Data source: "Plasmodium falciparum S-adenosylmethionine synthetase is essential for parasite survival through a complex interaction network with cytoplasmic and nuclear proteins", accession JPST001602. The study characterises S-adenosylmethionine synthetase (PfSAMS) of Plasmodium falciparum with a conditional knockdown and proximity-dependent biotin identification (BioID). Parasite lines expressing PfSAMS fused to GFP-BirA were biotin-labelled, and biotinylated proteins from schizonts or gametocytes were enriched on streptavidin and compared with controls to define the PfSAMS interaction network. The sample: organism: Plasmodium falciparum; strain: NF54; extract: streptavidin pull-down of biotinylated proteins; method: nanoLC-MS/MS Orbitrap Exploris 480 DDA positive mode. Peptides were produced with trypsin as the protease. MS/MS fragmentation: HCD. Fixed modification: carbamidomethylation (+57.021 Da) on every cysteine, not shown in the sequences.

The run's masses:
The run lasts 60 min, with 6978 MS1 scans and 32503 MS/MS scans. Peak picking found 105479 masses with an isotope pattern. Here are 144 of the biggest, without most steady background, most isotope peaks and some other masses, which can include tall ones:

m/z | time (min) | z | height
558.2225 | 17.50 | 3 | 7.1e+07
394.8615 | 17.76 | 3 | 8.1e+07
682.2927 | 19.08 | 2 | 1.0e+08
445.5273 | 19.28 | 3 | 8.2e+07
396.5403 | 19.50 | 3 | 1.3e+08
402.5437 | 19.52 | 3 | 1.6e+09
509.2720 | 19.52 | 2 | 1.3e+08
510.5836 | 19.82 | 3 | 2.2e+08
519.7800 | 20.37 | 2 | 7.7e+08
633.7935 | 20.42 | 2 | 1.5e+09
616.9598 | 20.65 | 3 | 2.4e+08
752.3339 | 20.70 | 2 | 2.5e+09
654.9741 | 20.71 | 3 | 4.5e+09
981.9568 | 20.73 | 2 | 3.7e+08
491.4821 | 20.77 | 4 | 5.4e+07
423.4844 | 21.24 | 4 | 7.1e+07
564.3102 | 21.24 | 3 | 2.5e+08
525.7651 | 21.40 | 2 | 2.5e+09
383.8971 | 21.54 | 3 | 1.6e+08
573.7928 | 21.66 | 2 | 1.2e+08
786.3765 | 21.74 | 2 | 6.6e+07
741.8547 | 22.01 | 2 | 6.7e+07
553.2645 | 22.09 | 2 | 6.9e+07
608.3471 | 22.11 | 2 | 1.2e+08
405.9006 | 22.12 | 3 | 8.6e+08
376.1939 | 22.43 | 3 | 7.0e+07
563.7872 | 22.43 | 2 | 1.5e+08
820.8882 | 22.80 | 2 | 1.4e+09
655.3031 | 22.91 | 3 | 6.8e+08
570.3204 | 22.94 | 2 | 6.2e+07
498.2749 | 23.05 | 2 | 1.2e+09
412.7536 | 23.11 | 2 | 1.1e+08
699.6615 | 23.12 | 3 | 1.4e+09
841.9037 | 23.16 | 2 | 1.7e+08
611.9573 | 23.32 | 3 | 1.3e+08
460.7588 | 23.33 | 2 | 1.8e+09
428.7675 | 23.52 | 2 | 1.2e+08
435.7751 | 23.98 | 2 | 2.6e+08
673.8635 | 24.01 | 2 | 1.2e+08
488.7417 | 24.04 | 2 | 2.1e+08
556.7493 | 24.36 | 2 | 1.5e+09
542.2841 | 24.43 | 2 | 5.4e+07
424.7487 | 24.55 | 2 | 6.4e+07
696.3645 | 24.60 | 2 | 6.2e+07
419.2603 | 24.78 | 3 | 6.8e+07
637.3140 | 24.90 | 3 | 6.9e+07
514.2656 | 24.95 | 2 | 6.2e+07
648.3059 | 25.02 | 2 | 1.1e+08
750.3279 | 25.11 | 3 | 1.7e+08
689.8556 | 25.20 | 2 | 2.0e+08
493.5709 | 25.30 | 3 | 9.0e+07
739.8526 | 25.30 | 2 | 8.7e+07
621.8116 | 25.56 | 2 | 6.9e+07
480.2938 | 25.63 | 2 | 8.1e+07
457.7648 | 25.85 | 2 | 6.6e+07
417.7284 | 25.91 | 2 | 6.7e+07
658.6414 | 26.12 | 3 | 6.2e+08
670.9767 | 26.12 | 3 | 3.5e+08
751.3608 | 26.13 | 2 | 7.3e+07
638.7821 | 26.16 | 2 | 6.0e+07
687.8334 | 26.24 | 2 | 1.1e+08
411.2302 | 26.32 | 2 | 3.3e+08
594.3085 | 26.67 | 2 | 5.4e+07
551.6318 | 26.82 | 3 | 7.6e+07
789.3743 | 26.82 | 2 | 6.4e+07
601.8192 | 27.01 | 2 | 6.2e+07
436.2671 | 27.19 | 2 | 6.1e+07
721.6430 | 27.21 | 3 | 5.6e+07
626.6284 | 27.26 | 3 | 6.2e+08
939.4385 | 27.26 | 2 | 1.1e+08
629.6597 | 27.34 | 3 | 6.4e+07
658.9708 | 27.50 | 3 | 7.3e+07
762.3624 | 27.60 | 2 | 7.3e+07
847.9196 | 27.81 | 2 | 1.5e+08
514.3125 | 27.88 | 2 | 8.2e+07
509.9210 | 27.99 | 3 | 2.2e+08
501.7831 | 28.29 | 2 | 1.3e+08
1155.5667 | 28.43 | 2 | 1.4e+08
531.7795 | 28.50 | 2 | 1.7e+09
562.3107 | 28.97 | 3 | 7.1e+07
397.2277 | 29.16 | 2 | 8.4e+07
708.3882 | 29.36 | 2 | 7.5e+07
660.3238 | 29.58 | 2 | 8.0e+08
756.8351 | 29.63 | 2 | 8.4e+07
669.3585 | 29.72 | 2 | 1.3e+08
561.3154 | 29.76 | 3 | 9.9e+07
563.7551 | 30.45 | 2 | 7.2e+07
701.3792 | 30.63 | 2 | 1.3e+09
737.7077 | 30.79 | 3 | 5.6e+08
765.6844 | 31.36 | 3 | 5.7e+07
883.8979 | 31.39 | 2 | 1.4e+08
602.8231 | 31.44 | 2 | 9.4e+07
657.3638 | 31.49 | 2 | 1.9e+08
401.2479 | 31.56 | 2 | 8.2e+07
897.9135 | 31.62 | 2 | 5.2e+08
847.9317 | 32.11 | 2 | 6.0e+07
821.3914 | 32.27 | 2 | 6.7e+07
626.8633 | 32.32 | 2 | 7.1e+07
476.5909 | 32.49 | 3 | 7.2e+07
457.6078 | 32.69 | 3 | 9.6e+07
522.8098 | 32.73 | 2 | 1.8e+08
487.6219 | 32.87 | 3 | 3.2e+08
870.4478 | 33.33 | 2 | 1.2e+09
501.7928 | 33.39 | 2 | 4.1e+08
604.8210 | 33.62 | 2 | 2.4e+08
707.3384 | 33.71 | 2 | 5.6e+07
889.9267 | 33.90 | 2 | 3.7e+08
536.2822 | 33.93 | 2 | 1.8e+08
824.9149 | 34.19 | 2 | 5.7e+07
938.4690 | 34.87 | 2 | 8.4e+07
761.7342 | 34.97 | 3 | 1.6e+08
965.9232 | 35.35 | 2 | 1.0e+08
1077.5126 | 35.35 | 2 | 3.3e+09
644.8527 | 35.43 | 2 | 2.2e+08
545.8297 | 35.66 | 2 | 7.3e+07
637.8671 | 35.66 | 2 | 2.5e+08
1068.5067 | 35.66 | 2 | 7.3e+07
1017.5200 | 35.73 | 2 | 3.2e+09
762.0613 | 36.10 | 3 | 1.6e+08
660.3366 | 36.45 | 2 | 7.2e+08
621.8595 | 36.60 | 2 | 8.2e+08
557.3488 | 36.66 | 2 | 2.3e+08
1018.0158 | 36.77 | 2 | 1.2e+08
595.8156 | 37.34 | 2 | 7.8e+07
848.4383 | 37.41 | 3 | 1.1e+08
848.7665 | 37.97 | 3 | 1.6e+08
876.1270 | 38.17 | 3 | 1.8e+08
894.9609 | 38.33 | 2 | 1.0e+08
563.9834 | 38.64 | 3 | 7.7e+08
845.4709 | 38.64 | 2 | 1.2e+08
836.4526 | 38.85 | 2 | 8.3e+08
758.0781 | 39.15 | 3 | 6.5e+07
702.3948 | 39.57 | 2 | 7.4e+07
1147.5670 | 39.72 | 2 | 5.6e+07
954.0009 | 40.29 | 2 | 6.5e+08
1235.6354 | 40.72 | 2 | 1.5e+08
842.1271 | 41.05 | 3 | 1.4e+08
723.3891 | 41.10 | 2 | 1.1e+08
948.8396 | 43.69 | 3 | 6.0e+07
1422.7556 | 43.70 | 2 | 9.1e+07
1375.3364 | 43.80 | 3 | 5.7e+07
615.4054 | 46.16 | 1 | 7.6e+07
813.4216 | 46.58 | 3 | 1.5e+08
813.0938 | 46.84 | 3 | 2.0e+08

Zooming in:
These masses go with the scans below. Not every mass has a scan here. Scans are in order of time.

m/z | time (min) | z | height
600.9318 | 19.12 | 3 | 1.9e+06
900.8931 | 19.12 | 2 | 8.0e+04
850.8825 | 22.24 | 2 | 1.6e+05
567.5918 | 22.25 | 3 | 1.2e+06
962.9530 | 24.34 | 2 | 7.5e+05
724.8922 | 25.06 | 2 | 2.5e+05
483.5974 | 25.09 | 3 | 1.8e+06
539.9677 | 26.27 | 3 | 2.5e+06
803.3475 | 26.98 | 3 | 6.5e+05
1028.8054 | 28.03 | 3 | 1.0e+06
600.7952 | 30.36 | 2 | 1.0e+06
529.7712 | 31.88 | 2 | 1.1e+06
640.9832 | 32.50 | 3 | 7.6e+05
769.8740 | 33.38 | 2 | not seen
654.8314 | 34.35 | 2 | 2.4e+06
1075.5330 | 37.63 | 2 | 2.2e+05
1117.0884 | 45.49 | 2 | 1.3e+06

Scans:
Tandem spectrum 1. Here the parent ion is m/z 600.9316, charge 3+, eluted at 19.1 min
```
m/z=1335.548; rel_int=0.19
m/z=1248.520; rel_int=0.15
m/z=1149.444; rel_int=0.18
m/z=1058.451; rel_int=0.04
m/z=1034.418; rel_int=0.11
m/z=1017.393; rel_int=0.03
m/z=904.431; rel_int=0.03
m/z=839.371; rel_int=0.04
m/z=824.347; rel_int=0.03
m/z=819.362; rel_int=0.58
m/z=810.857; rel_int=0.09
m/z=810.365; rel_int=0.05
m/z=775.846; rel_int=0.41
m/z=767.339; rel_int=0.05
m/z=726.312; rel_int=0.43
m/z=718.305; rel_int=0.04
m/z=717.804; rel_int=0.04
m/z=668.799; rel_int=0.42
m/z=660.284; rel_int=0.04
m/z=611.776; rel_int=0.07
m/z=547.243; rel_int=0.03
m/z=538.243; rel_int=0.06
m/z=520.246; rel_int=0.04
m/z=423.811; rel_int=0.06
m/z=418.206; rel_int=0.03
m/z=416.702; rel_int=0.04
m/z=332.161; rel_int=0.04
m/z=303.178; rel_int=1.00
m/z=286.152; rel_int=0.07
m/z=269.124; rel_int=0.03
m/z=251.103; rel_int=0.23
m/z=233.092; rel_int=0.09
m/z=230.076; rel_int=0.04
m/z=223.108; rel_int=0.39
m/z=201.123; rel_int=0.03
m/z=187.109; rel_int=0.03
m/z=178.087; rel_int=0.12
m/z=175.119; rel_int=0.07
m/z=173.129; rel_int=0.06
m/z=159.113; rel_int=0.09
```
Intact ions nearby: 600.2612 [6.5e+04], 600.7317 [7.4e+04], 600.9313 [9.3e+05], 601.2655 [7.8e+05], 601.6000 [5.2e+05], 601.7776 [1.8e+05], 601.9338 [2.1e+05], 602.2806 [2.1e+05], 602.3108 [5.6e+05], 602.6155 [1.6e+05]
Assigned peaks: 159.113: int. SV-CO, 175.119: y_1, 187.109: int. SV, 223.108: a_2, 230.076: int. DN, 233.092: b_2-H2O, 251.103: b_2, 286.152: y_2-NH3, 303.178: y_2, 332.161: b_3-H2O, 416.702: y_6++, 418.206: y_3, 538.243: y_8++, 547.243: y_4, 611.776: y_9++, 660.284: y_10-NH3++, 668.799: y_10++, 717.804: y_11-NH3++, 718.305: y_11-NH3++ 13C, 726.312: b_6, 767.339: y_12-NH3++, 775.846: y_12++, 810.365: y_13-H2O++, 819.362: y_13++, 1058.451: y_8-NH3
Peptide matches: {"YSVDNFNEREEDQR": "99%"}

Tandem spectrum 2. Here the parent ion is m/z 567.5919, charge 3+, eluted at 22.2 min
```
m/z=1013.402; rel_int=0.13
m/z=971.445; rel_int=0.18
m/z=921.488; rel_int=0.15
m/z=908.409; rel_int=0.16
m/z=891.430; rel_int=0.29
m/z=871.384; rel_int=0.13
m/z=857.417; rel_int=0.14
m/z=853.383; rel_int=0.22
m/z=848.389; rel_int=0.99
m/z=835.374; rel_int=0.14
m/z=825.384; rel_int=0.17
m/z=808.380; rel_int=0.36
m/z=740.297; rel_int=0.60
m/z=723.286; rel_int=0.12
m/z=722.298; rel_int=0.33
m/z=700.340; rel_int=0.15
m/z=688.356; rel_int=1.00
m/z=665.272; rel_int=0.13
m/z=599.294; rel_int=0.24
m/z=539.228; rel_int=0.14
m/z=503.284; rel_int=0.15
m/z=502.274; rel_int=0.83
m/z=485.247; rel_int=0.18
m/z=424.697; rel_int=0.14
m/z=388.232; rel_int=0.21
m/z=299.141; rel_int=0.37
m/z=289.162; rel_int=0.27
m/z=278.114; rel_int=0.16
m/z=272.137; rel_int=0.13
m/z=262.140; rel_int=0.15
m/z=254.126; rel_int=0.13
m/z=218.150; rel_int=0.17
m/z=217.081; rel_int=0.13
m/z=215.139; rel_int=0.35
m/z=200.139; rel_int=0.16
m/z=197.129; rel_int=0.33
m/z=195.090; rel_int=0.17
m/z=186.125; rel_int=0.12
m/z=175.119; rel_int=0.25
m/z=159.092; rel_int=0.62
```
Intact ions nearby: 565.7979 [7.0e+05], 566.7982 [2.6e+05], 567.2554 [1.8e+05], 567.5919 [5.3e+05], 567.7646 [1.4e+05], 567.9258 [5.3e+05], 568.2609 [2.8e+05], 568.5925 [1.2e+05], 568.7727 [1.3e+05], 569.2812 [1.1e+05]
Assigned peaks: 159.092: immonium W, 175.119: y_1, 195.090: b_2, 272.137: y_2-NH3, 289.162: y_2, 388.232: y_3, 424.697: y_6++, 485.247: y_4-NH3, 502.274: y_4, 539.228: b_5, 665.272: b_7-H2O, 688.356: y_5, 722.298: b_8-H2O, 740.297: b_8, 825.384: a_9, 835.374: b_9-H2O, 848.389: y_6, 853.383: b_9, 1013.402: b_10
Peptide matches: {"GHTNEGSGLCWNVNR": "99%"}

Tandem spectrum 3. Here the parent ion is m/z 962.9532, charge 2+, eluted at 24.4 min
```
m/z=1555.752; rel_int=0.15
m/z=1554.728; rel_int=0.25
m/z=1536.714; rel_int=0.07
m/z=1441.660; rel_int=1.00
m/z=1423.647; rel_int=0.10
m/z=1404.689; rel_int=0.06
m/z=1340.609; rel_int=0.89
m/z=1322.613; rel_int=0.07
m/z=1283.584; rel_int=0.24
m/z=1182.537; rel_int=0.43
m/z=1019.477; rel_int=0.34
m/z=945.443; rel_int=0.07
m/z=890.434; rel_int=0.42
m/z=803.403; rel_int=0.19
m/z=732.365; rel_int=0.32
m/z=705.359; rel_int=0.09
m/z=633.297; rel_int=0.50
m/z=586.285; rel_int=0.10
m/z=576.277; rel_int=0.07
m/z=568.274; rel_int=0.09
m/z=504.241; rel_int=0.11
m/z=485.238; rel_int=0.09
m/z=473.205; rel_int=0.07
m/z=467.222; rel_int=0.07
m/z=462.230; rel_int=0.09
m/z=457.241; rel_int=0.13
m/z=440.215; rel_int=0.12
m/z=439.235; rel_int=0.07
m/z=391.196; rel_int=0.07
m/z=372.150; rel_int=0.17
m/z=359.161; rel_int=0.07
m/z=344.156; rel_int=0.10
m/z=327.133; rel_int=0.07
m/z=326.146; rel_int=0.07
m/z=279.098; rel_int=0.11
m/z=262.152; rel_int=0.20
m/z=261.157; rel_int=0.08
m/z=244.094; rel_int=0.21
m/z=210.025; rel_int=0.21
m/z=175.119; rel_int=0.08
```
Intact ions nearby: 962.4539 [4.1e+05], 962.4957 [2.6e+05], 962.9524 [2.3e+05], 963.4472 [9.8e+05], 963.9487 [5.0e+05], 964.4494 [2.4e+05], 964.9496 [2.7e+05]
Assigned peaks: 261.157: y_2, 279.098: b_2, 457.241: y_8-H2O++, 504.241: y_4
Peptide matches: {"YDIENEQTNLSINENK with an M+1 precursor": "50%"}

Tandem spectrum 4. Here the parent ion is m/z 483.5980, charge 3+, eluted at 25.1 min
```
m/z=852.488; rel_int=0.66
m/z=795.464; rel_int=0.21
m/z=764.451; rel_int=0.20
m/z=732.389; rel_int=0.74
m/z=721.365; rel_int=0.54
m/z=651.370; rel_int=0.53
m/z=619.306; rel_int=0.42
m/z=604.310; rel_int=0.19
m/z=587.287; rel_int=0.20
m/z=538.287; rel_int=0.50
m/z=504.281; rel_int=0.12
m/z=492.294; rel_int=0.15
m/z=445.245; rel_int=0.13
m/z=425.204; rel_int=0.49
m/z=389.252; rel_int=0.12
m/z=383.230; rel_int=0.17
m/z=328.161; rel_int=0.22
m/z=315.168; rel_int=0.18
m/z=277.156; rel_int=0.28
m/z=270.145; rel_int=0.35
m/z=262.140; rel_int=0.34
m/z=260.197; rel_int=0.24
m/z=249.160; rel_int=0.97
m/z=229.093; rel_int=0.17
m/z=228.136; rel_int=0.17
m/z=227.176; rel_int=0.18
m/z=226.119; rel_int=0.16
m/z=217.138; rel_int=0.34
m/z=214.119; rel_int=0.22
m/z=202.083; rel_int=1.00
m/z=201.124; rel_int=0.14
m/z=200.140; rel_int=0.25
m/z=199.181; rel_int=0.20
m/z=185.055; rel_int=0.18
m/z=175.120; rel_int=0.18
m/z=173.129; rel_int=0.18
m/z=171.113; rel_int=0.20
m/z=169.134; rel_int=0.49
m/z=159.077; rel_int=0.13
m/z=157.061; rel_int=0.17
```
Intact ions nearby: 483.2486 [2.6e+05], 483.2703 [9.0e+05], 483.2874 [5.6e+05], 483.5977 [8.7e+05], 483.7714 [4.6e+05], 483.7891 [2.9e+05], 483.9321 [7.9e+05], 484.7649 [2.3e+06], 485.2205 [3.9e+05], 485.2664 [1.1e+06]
Assigned peaks: 249.160: a_2, 277.156: b_2, 328.161: int. VNN, 389.252: y_3, 504.281: y_4, 587.287: b_5-NH3, 604.310: b_5, 619.306: y_5, 732.389: y_6
Peptide matches: {"YIVNNIIDDNKK": "99%"}
Apparently also in the isolation window: SNILIYDK, 2+, precursor 483.27. Ions: 202.083: b_2, 262.140: y_2, 315.168: b_3, 425.204: y_3, 538.287: y_4, 651.370: y_5

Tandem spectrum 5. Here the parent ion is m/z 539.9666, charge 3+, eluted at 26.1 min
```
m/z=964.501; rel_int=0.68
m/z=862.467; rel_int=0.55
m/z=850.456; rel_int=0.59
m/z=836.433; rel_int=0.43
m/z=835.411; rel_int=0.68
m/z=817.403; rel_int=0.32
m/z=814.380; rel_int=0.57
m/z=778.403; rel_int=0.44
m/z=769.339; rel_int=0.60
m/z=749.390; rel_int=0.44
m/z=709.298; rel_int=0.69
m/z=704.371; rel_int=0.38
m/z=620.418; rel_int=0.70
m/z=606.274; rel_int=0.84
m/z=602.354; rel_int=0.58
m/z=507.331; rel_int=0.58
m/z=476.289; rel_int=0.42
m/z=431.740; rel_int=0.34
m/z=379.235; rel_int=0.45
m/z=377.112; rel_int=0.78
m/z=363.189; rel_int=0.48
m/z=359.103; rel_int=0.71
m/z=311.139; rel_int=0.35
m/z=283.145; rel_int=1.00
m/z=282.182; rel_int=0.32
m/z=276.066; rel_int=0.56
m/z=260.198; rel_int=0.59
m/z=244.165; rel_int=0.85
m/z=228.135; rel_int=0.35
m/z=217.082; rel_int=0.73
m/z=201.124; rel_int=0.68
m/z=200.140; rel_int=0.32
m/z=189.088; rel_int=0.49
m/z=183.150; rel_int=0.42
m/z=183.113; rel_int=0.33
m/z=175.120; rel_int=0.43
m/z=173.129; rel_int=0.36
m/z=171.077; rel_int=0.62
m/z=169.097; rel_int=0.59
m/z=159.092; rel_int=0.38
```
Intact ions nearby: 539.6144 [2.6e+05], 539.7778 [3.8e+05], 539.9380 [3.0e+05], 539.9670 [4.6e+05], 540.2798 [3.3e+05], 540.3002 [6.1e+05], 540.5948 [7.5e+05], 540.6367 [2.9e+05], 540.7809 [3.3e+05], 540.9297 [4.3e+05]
Assigned peaks: 363.189: y_3, 507.331: b_5, 620.418: b_6, 778.403: y_7, 817.403: y_8-H2O, 835.411: y_8
Peptide matches: {"KLPPALYGTNSLTDK": "90%"}

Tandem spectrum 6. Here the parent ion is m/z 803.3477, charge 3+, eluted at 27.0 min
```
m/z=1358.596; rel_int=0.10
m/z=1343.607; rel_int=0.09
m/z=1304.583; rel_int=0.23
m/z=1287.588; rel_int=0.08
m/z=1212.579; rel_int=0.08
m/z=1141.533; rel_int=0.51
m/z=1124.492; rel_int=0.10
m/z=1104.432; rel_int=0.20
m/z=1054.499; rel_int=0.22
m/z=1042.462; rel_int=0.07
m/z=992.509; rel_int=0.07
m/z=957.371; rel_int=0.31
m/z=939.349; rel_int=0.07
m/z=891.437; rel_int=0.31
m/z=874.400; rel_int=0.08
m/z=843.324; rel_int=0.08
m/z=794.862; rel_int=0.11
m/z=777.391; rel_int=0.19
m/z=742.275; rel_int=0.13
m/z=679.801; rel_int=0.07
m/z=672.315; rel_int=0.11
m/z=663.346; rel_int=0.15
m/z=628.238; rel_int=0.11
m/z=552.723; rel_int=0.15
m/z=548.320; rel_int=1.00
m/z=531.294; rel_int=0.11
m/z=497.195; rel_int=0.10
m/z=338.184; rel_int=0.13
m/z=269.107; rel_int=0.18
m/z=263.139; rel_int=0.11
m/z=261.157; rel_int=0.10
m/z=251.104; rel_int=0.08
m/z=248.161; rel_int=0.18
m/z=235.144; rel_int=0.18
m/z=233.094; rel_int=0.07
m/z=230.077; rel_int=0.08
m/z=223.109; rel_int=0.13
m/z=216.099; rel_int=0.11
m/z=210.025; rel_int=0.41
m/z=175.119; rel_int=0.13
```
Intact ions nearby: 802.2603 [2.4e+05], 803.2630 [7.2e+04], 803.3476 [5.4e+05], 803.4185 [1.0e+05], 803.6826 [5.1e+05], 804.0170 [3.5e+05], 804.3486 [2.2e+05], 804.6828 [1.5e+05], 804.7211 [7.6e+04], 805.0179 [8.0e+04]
Assigned peaks: 175.119: y_1, 216.099: int. NT, 223.109: int. YS-CO, 230.077: int. ND, 233.094: int. YS-H2O, 251.104: int. YS, 269.107: b_2, 338.184: y_2, 497.195: b_4, 531.294: y_4-NH3, 548.320: y_4, 552.723: b_9++, 628.238: b_5, 663.346: y_5, 742.275: b_6, 777.391: y_6, 843.324: b_7, 874.400: y_7-NH3, 891.437: y_7, 939.349: b_8-H2O, 957.371: b_8, 1054.499: y_8, 1104.432: b_9, 1124.492: y_9-NH3, 1141.533: y_9, 1287.588: y_10-NH3, 1304.583: y_10
Peptide matches: {"MHNNMNTNFYSYNNDPIYR": "99%"}

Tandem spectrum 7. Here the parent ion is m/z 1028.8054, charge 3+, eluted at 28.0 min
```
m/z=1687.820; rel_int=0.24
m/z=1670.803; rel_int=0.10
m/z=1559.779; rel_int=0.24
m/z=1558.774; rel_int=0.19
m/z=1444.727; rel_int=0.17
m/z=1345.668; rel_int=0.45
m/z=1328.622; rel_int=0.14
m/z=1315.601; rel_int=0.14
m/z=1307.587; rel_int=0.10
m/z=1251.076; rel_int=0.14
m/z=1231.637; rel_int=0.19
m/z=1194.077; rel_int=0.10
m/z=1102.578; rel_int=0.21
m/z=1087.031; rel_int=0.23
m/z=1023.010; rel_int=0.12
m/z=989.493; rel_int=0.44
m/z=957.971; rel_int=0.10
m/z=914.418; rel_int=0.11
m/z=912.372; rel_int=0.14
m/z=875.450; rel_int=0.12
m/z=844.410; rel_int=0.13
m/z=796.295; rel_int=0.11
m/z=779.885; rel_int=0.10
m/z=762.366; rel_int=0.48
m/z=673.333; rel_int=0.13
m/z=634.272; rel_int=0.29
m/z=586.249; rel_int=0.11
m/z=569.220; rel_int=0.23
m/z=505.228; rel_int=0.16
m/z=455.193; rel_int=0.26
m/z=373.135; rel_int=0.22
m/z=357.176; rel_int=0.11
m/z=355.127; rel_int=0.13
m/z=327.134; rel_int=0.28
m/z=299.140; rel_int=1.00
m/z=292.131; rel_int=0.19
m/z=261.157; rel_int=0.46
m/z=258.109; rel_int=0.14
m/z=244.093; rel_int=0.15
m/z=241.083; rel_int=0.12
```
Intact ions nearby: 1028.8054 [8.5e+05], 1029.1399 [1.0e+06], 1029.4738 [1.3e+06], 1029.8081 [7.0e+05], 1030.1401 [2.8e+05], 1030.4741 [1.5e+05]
Assigned peaks: 244.093: int. EN, 258.109: int. QE, 261.157: y_2, 292.131: int. YQ, 299.140: a_2, 327.134: b_2, 355.127: int. QED-H2O, 357.176: int. ENI, 373.135: int. QED, 455.193: b_3, 505.228: y_4, 634.272: y_5, 673.333: y_11++, 762.366: y_6, 779.885: y_13++, 844.410: y_14++, 875.450: y_7, 912.372: b_7, 957.971: y_16++, 989.493: y_8, 1087.031: y_18++, 1102.578: y_9, 1231.637: y_10, 1251.076: y_21++, 1315.601: y_22++, 1328.622: y_11-NH3, 1345.668: y_11, 1444.727: y_12, 1558.774: y_13, 1559.779: y_13 13C, 1670.803: y_14-NH3, 1687.820: y_14
Peptide matches: {"YYQEDNVEENIENVNEINIKEEDNK": "99%"}

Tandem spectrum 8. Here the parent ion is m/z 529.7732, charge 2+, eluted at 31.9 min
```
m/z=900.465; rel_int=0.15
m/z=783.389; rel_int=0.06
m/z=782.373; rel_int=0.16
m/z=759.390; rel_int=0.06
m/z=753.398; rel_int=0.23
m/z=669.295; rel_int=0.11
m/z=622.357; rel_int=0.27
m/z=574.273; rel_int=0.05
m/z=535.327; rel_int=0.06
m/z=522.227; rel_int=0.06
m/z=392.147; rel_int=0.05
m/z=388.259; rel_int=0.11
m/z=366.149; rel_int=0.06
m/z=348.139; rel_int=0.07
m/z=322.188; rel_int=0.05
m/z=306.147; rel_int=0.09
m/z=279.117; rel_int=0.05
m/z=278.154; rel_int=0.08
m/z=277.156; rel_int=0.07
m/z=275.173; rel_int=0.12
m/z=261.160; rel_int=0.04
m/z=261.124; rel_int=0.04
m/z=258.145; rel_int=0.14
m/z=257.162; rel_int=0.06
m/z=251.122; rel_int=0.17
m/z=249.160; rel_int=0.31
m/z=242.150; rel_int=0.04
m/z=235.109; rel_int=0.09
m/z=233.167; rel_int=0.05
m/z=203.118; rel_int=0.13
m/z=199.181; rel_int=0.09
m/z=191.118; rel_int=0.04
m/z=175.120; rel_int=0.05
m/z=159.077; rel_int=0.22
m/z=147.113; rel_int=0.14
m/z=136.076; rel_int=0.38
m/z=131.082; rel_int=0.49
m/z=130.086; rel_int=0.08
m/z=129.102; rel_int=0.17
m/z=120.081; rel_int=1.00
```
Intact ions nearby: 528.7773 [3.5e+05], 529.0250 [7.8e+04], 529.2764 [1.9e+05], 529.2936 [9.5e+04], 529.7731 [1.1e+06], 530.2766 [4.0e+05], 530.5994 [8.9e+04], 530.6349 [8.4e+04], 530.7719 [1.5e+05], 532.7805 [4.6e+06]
Assigned peaks: 120.081: immonium F, 129.102: y_1-H2O, 130.086: y_1-NH3, 131.082: a_2, 147.113: y_1, 159.077: b_2, 233.167: int. FI-CO, 235.109: int. SF, 242.150: int. IQ, 251.122: int. FM-CO, 257.162: y_2-H2O, 258.145: y_2-NH3, 261.160: int. FI, 275.173: y_2, 278.154: a_3, 279.117: int. FM, 306.147: b_3, 348.139: int. FMS-H2O, 366.149: int. FMS, 388.259: y_3, 535.327: y_4, 622.357: y_5, 753.398: y_6, 900.465: y_7
Peptide matches: {"SAFMSFIQK": "99%"}

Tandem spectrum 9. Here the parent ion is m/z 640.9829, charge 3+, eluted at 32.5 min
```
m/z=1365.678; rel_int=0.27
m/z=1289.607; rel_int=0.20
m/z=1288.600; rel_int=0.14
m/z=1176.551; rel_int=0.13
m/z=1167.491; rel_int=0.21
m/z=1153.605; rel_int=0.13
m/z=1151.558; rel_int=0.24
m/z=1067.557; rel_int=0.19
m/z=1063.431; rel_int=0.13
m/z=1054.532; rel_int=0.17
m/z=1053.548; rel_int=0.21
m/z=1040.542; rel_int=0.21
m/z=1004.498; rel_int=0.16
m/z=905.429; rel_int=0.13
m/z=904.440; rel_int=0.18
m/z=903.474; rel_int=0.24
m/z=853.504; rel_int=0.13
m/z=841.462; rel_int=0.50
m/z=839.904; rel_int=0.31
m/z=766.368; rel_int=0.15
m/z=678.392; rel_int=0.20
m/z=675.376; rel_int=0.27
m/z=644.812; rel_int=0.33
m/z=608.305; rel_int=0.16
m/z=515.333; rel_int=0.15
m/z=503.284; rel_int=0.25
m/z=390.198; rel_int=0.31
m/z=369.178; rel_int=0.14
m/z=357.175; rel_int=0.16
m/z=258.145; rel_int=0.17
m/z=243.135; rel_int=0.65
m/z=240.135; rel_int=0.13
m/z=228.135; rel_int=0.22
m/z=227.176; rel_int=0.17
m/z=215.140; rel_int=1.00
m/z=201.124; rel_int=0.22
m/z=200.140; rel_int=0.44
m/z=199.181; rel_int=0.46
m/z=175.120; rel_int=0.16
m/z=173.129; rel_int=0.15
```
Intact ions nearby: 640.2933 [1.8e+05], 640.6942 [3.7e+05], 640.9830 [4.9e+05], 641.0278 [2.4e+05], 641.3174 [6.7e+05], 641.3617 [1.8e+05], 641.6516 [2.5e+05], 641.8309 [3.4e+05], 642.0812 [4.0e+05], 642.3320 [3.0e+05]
Assigned peaks: 215.140: a_2, 243.135: b_2, 258.145: y_2-H2O, 390.198: b_3, 503.284: y_4, 644.812: y_10++, 766.368: b_13++, 839.904: y_14++, 904.440: y_15++, 1004.498: y_8, 1151.558: y_9, 1288.600: y_10, 1289.607: y_10 13C
Peptide matches: {"IEFSGVHFCNNILNEK": "99%"}

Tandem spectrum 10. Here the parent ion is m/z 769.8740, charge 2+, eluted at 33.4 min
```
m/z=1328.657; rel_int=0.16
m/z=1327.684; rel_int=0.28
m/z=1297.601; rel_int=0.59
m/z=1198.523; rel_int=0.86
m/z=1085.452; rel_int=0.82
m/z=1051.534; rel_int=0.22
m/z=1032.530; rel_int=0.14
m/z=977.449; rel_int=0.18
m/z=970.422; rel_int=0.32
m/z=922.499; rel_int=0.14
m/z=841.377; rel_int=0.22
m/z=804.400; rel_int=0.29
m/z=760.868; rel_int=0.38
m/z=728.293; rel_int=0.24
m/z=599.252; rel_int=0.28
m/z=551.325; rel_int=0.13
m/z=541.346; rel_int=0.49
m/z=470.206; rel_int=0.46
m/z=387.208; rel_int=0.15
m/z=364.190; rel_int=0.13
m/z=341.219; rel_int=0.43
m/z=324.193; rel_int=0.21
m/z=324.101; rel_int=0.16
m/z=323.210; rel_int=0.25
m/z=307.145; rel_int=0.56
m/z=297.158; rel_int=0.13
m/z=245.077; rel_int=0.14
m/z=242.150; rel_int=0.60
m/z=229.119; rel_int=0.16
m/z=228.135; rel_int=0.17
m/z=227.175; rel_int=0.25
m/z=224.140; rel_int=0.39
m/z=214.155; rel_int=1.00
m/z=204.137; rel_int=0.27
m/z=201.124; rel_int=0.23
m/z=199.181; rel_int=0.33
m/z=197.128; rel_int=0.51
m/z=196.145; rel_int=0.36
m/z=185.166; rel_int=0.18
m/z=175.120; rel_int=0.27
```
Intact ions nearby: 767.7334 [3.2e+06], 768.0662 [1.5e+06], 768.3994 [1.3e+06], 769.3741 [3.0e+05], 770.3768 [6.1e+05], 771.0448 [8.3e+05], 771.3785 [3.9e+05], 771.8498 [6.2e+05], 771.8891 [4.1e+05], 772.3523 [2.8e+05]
Assigned peaks: 201.124: int. LD-CO, 214.155: a_2, 224.140: b_2-H2O, 229.119: int. LD, 242.150: b_2, 245.077: int. DE, 307.145: y_2, 323.210: b_3-H2O, 324.101: int. YC, 324.193: b_3-NH3, 341.219: b_3, 470.206: y_3, 551.325: b_5-H2O, 599.252: y_4, 728.293: y_5, 760.868: p-H2O++, 841.377: y_6, 922.499: b_8-H2O, 970.422: y_7, 1051.534: b_9-H2O, 1085.452: y_8, 1198.523: y_9, 1297.601: y_10
Peptide matches: {"QLVLDELEEYCK": "99%"}

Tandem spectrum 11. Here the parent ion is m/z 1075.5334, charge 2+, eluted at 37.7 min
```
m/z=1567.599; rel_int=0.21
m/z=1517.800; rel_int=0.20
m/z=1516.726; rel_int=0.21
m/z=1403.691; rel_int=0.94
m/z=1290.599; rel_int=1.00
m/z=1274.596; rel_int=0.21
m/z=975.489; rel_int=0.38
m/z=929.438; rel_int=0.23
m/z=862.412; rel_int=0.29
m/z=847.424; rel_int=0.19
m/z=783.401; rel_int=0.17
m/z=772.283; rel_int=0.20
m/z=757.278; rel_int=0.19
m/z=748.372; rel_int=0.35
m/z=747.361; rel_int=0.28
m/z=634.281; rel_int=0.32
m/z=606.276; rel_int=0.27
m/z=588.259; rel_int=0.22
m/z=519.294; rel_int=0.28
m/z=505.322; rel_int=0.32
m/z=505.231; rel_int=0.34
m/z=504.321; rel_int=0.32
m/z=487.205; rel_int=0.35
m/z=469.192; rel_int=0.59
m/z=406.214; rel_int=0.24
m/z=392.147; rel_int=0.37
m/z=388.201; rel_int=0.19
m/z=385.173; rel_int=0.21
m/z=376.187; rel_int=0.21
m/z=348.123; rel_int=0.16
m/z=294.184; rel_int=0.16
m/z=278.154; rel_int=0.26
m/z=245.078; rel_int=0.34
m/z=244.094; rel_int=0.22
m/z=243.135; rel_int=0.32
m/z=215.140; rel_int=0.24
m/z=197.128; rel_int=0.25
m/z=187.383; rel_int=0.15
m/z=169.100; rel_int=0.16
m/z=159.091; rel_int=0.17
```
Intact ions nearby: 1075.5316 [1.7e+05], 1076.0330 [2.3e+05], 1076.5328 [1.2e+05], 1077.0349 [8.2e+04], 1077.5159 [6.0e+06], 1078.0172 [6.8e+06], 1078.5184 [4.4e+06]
Assigned peaks: 215.140: a_2, 243.135: b_2, 245.078: int. ED, 278.154: y_2, 376.187: int. DFI, 388.201: y_3-H2O, 392.147: int. EDF, 406.214: y_3, 469.192: b_4-H2O, 487.205: b_4, 505.231: int. LEDF, 519.294: y_4, 606.276: a_5, 634.281: b_5, 747.361: b_6, 748.372: y_6, 862.412: y_7, 975.489: y_8, 1290.599: y_11, 1403.691: y_12, 1516.726: b_13
Peptide matches: {"ELEDFILSNNLNNDIQMK": "99%"}

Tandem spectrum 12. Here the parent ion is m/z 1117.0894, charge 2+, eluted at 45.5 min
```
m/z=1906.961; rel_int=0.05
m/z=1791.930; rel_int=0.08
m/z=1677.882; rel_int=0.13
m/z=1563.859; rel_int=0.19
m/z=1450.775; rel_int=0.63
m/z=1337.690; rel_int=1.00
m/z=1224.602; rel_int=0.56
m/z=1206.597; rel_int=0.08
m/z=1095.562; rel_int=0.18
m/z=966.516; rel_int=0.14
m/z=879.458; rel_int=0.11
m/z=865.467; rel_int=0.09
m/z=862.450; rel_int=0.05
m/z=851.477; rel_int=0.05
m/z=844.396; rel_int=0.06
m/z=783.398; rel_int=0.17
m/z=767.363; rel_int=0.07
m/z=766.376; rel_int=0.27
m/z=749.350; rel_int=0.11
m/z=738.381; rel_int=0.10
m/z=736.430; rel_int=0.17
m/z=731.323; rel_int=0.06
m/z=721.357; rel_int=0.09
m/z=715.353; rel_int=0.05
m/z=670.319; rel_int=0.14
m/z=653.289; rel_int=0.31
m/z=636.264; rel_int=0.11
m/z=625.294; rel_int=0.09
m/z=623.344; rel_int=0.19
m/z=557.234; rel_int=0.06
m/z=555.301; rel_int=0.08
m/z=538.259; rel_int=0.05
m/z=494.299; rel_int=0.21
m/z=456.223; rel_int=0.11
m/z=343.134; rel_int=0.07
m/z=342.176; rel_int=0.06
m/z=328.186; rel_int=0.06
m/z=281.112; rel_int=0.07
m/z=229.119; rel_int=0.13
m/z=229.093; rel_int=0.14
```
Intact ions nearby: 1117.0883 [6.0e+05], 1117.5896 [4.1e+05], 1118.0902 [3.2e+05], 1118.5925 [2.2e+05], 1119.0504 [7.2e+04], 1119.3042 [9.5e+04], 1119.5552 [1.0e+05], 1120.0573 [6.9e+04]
Assigned peaks: 229.093: int. NN, 229.119: b_2, 328.186: b_3, 342.176: int. NNL, 456.223: int. NNNL, 494.299: y_4, 538.259: b_5-H2O, 623.344: y_5, 653.289: b_6-NH3, 670.319: b_6, 736.430: y_6, 766.376: b_7-NH3, 783.398: b_7, 865.467: y_7, 879.458: b_8-NH3, 966.516: y_8, 1095.562: y_9, 1206.597: y_10-H2O, 1224.602: y_10, 1337.690: y_11, 1450.775: y_12, 1563.859: y_13, 1677.882: y_14, 1791.930: y_15
Peptide matches: {"IDVNNNLIIEETEIESFLK": "99%"}

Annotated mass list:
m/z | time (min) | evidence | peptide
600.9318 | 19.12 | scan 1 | YSVDNFNEREEDQR
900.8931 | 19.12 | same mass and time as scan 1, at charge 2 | YSVDNFNEREEDQR
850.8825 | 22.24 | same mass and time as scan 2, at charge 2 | GHTNEGSGLCWNVNR
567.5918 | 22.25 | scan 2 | GHTNEGSGLCWNVNR
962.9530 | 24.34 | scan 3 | YDIENEQTNLSINENK with an M+1 precursor (uncertain)
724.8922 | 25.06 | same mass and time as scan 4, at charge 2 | YIVNNIIDDNKK
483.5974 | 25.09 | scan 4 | YIVNNIIDDNKK
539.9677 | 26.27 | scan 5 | KLPPALYGTNSLTDK
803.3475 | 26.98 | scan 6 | MHNNMNTNFYSYNNDPIYR
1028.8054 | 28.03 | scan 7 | YYQEDNVEENIENVNEINIKEEDNK
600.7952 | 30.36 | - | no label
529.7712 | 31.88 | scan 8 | SAFMSFIQK
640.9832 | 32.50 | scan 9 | IEFSGVHFCNNILNEK
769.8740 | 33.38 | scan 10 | QLVLDELEEYCK
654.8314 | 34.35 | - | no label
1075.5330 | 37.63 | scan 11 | ELEDFILSNNLNNDIQMK
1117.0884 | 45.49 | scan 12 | IDVNNNLIIEETEIESFLK